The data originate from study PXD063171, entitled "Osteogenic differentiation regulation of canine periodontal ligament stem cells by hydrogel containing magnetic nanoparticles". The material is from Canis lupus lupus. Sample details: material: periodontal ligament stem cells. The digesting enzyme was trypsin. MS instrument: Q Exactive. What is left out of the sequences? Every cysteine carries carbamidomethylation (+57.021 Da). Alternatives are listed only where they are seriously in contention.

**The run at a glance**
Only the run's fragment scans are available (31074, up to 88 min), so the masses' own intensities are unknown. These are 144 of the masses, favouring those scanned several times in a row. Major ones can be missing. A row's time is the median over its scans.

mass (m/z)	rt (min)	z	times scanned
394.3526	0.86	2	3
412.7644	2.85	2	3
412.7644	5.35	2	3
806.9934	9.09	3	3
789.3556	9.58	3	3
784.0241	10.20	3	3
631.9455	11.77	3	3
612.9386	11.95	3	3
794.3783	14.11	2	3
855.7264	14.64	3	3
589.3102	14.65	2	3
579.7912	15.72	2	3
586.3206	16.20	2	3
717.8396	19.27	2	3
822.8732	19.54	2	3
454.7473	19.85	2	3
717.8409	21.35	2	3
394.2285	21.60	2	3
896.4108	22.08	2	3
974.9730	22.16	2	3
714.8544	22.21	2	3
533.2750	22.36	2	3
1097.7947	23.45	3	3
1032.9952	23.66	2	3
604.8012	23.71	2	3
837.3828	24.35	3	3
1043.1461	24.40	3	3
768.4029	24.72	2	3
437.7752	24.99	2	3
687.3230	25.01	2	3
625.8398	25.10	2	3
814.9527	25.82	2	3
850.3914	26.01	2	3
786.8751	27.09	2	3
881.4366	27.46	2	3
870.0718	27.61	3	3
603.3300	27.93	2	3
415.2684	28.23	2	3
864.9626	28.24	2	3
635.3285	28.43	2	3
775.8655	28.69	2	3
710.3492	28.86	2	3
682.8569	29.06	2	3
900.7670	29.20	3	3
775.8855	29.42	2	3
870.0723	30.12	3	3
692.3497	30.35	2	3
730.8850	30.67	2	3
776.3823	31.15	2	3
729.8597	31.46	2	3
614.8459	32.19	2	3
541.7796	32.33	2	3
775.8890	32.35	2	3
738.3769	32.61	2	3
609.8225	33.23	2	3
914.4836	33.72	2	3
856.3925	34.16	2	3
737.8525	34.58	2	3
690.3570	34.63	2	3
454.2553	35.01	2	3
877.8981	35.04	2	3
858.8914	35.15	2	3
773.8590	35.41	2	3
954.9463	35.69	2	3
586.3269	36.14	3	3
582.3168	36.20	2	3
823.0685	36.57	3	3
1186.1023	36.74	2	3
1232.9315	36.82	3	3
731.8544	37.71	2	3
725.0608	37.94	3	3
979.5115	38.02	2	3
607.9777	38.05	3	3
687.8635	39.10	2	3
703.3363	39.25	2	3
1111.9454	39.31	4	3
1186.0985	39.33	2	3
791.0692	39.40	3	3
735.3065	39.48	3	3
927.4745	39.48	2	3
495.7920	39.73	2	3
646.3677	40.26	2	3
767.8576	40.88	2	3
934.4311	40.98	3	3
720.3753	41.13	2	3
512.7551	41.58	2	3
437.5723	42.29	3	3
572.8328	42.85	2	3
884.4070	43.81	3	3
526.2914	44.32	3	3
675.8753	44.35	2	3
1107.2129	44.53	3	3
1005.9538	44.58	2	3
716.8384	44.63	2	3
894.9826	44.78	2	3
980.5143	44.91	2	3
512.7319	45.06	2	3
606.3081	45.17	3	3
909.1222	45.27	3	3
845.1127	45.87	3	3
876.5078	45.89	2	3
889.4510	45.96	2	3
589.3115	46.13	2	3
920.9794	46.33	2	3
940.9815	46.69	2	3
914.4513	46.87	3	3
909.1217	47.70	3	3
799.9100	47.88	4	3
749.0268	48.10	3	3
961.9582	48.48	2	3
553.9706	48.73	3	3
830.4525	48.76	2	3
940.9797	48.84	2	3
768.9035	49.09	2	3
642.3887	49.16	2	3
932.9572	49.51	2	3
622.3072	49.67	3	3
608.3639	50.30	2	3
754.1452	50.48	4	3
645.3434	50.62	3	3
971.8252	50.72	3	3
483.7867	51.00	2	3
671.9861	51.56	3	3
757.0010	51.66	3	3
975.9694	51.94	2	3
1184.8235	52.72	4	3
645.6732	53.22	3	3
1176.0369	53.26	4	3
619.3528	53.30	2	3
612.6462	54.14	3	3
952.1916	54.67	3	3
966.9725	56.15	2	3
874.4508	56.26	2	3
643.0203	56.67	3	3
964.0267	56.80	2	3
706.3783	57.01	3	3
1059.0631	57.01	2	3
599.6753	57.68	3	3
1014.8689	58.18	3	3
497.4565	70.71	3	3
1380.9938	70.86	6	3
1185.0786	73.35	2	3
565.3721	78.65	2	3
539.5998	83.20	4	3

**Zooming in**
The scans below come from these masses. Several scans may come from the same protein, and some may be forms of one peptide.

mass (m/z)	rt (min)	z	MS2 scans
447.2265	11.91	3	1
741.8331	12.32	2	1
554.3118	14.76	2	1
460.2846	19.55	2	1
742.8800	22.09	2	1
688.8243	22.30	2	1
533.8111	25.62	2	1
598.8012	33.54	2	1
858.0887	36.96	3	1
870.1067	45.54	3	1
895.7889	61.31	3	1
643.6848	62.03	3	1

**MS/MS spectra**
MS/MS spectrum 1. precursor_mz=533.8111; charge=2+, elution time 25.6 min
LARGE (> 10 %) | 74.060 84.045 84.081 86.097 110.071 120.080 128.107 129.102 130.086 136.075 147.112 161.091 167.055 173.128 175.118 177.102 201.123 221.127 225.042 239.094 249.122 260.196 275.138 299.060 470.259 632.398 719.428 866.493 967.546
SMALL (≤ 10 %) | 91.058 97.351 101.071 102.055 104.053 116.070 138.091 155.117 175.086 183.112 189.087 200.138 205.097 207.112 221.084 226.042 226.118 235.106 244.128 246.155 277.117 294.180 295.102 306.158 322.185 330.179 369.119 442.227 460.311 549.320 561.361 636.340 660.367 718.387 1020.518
Peptide call: VTFSATSLLK (confidence 0.99)
Protein: Acyl-CoA thioesterase 9 (ACOT9, A0A8C0N8K0)
Peaks accounted for: immonium F = 120.080, immonium L/I = 86.097, a2 = 173.128, y8 = 866.493, y7 = 719.428, y1-H2O = 129.102, b2 = 201.123, y1 = 147.112, immonium T = 74.060, int TF-CO = 221.127, immonium K-NH3 = 84.081, y2 = 260.196, y9 = 967.546, int TS-CO = 161.091, y6 = 632.398, y1-NH3 = 130.086, int TF = 249.122, b2-H2O = 183.112, int FS-CO = 207.112, y5 = 561.361, int TS = 189.087, y4 = 460.311, int FS = 235.106, b3-H2O = 330.179

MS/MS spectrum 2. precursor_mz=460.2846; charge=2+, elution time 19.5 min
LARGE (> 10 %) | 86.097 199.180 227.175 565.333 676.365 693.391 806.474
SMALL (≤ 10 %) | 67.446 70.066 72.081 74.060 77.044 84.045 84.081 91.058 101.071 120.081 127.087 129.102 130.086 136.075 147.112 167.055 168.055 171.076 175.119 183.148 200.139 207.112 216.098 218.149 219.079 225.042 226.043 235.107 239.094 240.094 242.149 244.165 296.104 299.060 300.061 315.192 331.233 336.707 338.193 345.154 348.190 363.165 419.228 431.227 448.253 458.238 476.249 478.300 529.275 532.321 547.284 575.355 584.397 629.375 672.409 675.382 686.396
Peptide call: LLQSFLAK (confidence 0.99)
Protein: Acyl-CoA thioesterase 9 (ACOT9, A0A8C0N8K0)
Peaks accounted for: immonium L/I = 86.097, a2 = 199.180, y6 = 693.391, y6-NH3 = 676.365, y5 = 565.333, y7 = 806.474, b2 = 227.175, immonium Q = 101.071, y2 = 218.149, y6-H2O = 675.382, immonium F = 120.081, y3 = 331.233, y1 = 147.112, y1-H2O = 129.102, int QSF = 363.165, int SF-CO = 207.112, immonium Q-NH3 = 84.045, y4 = 478.300, int SF = 235.107, immonium K-NH3 = 84.081, y6-H2O++ = 338.193, int SFL = 348.190, y1-NH3 = 130.086, int LQSF = 476.249, int QSF-H2O = 345.154, int LQ = 242.149, int QS = 216.098, y2-H2O = 200.139, int SFLA = 419.228

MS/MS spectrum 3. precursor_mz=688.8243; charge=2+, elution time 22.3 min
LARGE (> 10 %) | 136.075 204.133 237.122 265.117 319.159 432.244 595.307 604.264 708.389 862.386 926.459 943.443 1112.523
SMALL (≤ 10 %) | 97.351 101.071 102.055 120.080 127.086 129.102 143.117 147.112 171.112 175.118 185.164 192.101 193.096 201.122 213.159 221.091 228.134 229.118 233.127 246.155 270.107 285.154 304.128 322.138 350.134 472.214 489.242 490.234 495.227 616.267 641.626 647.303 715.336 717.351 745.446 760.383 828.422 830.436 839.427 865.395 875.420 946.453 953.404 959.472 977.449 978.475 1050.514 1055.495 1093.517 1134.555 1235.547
Peptide call: TYGESMLYLDGK (confidence 0.99)
Protein: Acyl-CoA thioesterase 9 (ACOT9, A0A8C0N8K0)
Peaks accounted for: a2 = 237.122, y10 = 1112.523, immonium Y = 136.075, y5 = 595.307, y4 = 432.244, y8 = 926.459, b2 = 265.117, y3 = 319.159, y6 = 708.389, y2 = 204.133, b3 = 322.138, y1-H2O = 129.102, int YG = 221.091, y1 = 147.112, y7 = 839.427, int LD = 229.118, int YG-CO = 193.096, y9 = 1055.495, int YGE = 350.134, b3-H2O = 304.128, int LD-CO = 201.122, immonium E = 102.055, int SMLY = 495.227
Likely interfering peptide: RAEDGSVIDYELIDQDAR (3+), giving y1 = 175.118, y2 = 246.155, b4 = 472.214, y4 = 489.242, y5 = 604.264, b6 = 616.267, b7 = 715.336, y6 = 717.351, b8 = 828.422, y7 = 830.436, b9 = 943.443, y8 = 959.472, b11 = 1235.547

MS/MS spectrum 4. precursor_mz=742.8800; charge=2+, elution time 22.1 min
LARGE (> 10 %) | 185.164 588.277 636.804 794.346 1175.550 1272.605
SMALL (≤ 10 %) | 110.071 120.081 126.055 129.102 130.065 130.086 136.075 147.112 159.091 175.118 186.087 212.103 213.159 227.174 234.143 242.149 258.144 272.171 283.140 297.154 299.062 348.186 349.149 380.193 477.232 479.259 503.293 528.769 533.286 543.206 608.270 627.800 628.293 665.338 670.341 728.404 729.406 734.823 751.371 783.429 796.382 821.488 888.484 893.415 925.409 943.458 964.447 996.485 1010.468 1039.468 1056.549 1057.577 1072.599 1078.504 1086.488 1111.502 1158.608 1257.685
Peptide call: VLPPNAVWMENSK (confidence 0.99)
Protein: Acyl-CoA thioesterase 9 (ACOT9, A0A8C0N8K0)
Peaks accounted for: y11++ = 636.804, y10++ = 588.277, y10 = 1175.550, y6 = 794.346, y11 = 1272.605, a2 = 185.164, immonium W = 159.091, int PPNAV = 479.259, y1 = 147.112, y1-H2O = 129.102, y11-NH3++ = 628.293, y9 = 1078.504, y3 = 348.186, b2 = 213.159, y5 = 608.270, y2 = 234.143, y7 = 893.415, y8 = 964.447, y1-NH3 = 130.086, int PPNAVW = 665.338, y11-H2O++ = 627.800, int PPNA = 380.193, int PNA = 283.140, b5-H2O = 503.293, y4 = 477.232, int NA = 186.087, int PN = 212.103

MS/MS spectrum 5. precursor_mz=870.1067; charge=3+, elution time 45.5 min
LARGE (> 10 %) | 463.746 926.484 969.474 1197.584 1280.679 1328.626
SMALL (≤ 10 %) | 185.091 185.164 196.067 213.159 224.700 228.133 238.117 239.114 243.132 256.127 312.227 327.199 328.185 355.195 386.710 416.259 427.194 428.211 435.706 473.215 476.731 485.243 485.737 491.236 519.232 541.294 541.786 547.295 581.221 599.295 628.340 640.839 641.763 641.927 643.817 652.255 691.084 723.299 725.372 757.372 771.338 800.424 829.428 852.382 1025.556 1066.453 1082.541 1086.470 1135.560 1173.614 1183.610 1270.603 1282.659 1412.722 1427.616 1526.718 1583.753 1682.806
Peptide call: THFSPSNVVLDMPSAVPGPQMGALR (confidence 0.99)
Protein: Sulfhydryl oxidase (QSOX1, A0A8C0PUZ8)
Peaks accounted for: y9 = 926.484, y9++ = 463.746, y13 = 1280.679, b11 = 1197.584, b12 = 1328.626, b9 = 969.474, b9++ = 485.243, b11++ = 599.295, int PSA-H2O = 238.117, b7 = 771.338, y8 = 829.428, int PSAV = 355.195, int VL = 213.159, b16 = 1682.806, b8++ = 435.706, b10++ = 541.786, int PSA = 256.127, int SP = 185.091, y10 = 1025.556, b4 = 473.215, y15 = 1526.718, y12 = 1183.610, int VL-CO = 185.164, y7++ = 386.710, y4 = 416.259, y13++ = 640.839, int VLD = 328.185, b2 = 239.114, b9-NH3++ = 476.731, int VVL = 312.227, b8-NH3++ = 427.194, b15 = 1583.753, y5 = 547.295

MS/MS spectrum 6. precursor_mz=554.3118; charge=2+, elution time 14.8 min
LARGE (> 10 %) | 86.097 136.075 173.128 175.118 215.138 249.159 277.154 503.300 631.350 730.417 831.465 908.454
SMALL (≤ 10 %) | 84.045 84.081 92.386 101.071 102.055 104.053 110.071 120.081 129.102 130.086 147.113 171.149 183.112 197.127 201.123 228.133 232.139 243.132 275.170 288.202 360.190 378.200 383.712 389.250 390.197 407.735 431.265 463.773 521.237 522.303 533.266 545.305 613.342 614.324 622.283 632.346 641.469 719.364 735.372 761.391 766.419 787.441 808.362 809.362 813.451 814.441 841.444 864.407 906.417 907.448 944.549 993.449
Peptide call: YLTVQNTIR (confidence 0.99)
Protein: Acyl-CoA thioesterase 9 (ACOT9, A0A8C0N8K0)
Peaks accounted for: y7 = 831.465, immonium Y = 136.075, a2 = 249.159, immonium L/I = 86.097, y5 = 631.350, y6 = 730.417, b2 = 277.154, int LT = 215.138, int TV-CO = 173.128, y1 = 175.118, y8 = 944.549, int VQ = 228.133, int TV = 201.123, b3 = 378.200, b3-H2O = 360.190, y5-NH3 = 614.324, immonium Q = 101.071, immonium Q-NH3 = 84.045, y7-NH3 = 814.441, y2 = 288.202, int LT-H2O = 197.127, prec-H2O++ = 545.305, int TV-H2O = 183.112, b6 = 719.364, y3 = 389.250, y5-H2O = 613.342, y8-H2O++ = 463.773, y7-H2O = 813.451

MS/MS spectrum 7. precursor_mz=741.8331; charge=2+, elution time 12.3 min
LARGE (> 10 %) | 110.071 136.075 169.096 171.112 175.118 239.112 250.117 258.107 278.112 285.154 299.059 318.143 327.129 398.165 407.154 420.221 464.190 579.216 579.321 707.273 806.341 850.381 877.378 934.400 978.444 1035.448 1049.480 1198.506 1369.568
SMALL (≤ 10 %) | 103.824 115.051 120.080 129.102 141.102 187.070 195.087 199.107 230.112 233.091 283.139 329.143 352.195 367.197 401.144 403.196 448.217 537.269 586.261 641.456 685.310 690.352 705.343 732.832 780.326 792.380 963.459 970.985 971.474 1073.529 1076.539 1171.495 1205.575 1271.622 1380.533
Peptide call: LGNYTGAVQDCER (confidence 0.99)
Protein: Small glutamine-rich tetratricopeptide repeat-containing protein alpha (SGTA, A0A8P0TJG7)
Peaks accounted for: y8 = 934.400, y9 = 1035.448, b3 = 285.154, y6 = 806.341, y5 = 707.273, int NY-CO = 250.117, immonium Y = 136.075, y7 = 877.378, y10 = 1198.506, a4 = 420.221, y3 = 464.190, b2 = 171.112, y4 = 579.216, y1 = 175.118, int NY = 278.112, y12 = 1369.568, prec-H2O++ = 732.832, int TGA = 230.112, b4 = 448.217

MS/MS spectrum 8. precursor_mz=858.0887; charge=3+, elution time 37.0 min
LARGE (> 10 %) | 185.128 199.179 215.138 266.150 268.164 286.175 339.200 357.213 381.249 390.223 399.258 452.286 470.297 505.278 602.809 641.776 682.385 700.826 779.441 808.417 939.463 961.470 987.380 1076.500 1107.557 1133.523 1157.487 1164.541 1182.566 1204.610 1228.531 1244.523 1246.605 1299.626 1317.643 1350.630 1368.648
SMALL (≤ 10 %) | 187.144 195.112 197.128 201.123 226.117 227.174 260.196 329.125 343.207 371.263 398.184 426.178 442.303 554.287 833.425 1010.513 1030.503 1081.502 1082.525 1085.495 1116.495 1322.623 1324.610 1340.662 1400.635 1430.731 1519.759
Peptide call: LIDALESHSDTWPPACPPLEPAR (confidence 0.90)
Protein: Sulfhydryl oxidase (QSOX1, A0A8C0PUZ8)
Peaks accounted for: y11++ = 602.809, y7 = 779.441, y10 = 1107.557, b12 = 1368.648, y11 = 1204.610, y7++ = 390.223, b11 = 1182.566, y8 = 939.463, b11-H2O = 1164.541, y6 = 682.385, b12-H2O = 1350.630, int PPA = 266.150, a2 = 199.179, int PPAC = 426.178, y10++ = 554.287, int PAC = 329.125, y3 = 343.207, y9 = 1010.513, b10 = 1081.502, b2 = 227.174

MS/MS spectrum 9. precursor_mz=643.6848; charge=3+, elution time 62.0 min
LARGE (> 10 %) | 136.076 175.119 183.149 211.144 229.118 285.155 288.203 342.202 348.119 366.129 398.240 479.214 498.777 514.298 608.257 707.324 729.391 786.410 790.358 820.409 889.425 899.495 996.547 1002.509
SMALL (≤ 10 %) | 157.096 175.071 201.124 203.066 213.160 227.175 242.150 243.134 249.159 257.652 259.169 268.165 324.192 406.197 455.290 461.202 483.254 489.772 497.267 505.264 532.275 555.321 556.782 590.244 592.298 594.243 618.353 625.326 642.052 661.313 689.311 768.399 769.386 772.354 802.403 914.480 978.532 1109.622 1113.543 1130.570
Peptide call: DSYIEVLLPLGSQPELR (confidence 0.99)
Protein: Acyl-CoA thioesterase 9 (ACOT9, A0A8C0N8K0)
Peaks accounted for: y9 = 996.547, y7 = 786.410, immonium Y = 136.076, y4 = 514.298, y9++ = 498.777, y8 = 899.495, int LP-CO = 183.149, b3-H2O = 348.119, b6 = 707.324, int IEV = 342.202, b5 = 608.257, b3 = 366.129, y2 = 288.203, y6 = 729.391, int EV = 229.118, y1 = 175.119, b4 = 479.214, int LP = 211.144, b7 = 820.409, a2 = 175.071, int IE = 243.134, y4-NH3 = 497.267, b6-H2O = 689.311, int PLG = 268.165, y9-H2O = 978.532, int PLGSQ = 483.254, int EV-CO = 201.124, y10 = 1109.622, y10++ = 555.321, int VL = 213.160, b5-H2O = 590.244, int YIE = 406.197, b2 = 203.066, y9-H2O++ = 489.772, int YIEV = 505.264, int IEV-H2O = 324.192, y4++ = 257.652, b7-H2O = 802.403, b4-H2O = 461.202, y7-H2O = 768.399, y7-NH3 = 769.386, y5-NH3 = 625.326, int LL = 227.175

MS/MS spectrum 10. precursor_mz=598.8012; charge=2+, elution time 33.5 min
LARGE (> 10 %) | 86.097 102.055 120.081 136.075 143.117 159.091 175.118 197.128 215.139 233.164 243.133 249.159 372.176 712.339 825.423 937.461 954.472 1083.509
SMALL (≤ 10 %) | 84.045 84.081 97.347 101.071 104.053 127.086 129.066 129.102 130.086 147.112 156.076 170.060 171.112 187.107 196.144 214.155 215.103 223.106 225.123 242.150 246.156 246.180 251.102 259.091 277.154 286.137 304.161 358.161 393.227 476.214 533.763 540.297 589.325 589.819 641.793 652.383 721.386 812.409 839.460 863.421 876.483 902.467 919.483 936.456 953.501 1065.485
Peptide call: LEEIDGFFAR (confidence 0.99)
Protein: Sulfhydryl oxidase (QSOX1, A0A8C0PUZ8)
Peaks accounted for: immonium L/I = 86.097, y8 = 954.472, a2 = 215.139, y6 = 712.339, b2 = 243.133, immonium F = 120.081, y7 = 825.423, b3 = 372.176, y1 = 175.118, y9 = 1083.509, immonium E = 102.055, immonium E-H2O = 84.045, int IDG = 286.137, int EID = 358.161, y3 = 393.227, y8-H2O = 936.456, int EE = 259.091, y4 = 540.297, b2-H2O = 225.123, y2 = 246.156

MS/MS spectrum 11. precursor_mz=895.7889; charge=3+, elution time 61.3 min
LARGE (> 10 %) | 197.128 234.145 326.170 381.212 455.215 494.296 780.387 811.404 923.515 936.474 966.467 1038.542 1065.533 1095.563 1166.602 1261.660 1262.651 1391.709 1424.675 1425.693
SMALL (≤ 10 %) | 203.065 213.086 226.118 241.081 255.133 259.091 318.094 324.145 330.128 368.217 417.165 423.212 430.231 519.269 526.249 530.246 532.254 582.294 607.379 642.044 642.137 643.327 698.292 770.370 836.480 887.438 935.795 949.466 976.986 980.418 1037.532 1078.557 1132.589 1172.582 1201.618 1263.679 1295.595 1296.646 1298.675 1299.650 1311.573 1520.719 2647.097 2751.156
Peptide call: DSDVLLHWVPVEEAGDSTQILFSK (confidence 0.99)
Protein: TBC1 domain family member 17 (TBC1D17, A0A8C0SLS8)
Peaks accounted for: b9 = 1065.533, y10 = 1095.563, b8 = 966.467, y3 = 381.212, y2 = 234.145, b7 = 780.387, y4 = 494.296, int VP = 197.128, int PVE = 326.170, int PVEE = 455.215, y11 = 1166.602, y9 = 1038.542, y8 = 923.515, y13 = 1424.675, b11 = 1261.660, int EE = 259.091, y5 = 607.379, int EEA = 330.128, a9 = 1037.532, b5 = 530.246, y19++ = 1078.557, int PVEEA = 526.249, b3 = 318.094, y6++ = 368.217, b2 = 203.065, int EE-H2O = 241.081, b6 = 643.327, int HW = 324.145, y7 = 836.480, int HWV = 423.212, int STQI = 430.231, b4 = 417.165

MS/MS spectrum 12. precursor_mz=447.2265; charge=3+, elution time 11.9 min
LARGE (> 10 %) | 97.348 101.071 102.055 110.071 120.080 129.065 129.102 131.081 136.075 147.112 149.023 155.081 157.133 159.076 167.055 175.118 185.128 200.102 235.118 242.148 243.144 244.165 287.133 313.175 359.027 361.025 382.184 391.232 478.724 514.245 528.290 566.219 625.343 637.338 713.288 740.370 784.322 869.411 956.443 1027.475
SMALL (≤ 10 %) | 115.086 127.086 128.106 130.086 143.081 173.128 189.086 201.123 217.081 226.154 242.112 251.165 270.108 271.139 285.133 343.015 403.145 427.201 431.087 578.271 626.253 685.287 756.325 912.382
Peptide call: LAGAASEDPHFPK (confidence 0.99)
Protein: Sulfhydryl oxidase (QSOX1, A0A8C0PUZ8)
Peaks accounted for: y5 = 625.343, a2 = 157.133, int AG = 129.065, y2 = 244.165, y8 = 956.443, int AGA = 200.102, b2 = 185.128, int PH = 235.118, int AG-CO = 101.071, y3 = 391.232, y8++ = 478.724, y5++ = 313.175, y9 = 1027.475, y1 = 147.112, int PHF = 382.184, y7 = 869.411, y9++ = 514.245, y1-H2O = 129.102, y6 = 740.370, immonium H = 110.071, int AS = 159.076, b3 = 242.148, immonium E = 102.055, y4 = 528.290, int GAAS = 287.133, immonium F = 120.080, int AS-CO = 131.081, y1-NH3 = 130.086, int SE = 217.081, int AA-CO = 115.086, int HF = 285.133, y11++ = 578.271, int AA = 143.081, y2-H2O = 226.154, int SE-CO = 189.086, int ASED = 403.145, int AGAA = 271.139

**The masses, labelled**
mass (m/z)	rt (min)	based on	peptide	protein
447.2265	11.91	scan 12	LAGAASEDPHFPK	QSOX1
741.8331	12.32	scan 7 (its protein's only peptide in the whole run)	LGNYTGAVQDCER	SGTA (rests on one peptide)
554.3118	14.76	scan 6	YLTVQNTIR	ACOT9
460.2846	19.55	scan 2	LLQSFLAK	ACOT9
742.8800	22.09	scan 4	VLPPNAVWMENSK	ACOT9
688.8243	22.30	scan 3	TYGESMLYLDGK	ACOT9
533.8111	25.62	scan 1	VTFSATSLLK	ACOT9
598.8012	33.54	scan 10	LEEIDGFFAR	QSOX1
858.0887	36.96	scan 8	LIDALESHSDTWPPACPPLEPAR	QSOX1
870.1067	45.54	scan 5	THFSPSNVVLDMPSAVPGPQMGALR	QSOX1
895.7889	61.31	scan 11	DSDVLLHWVPVEEAGDSTQILFSK	TBC1D17
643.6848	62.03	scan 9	DSYIEVLLPLGSQPELR	ACOT9

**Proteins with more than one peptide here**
- Scans 1, 2, 3, 4, 6 and 9: 6 peptides of Acyl-CoA thioesterase 9 (ACOT9, A0A8C0N8K0). These scans cover residues 81-88, 100-116, 119-127, 256-265, 295-307 and 423-434 of its 454 residues.
- Scans 5, 8, 10 and 12: 4 peptides of Sulfhydryl oxidase (QSOX1, A0A8C0PUZ8). These scans cover residues 148-180, 486-498 and 531-555 of its 740 residues.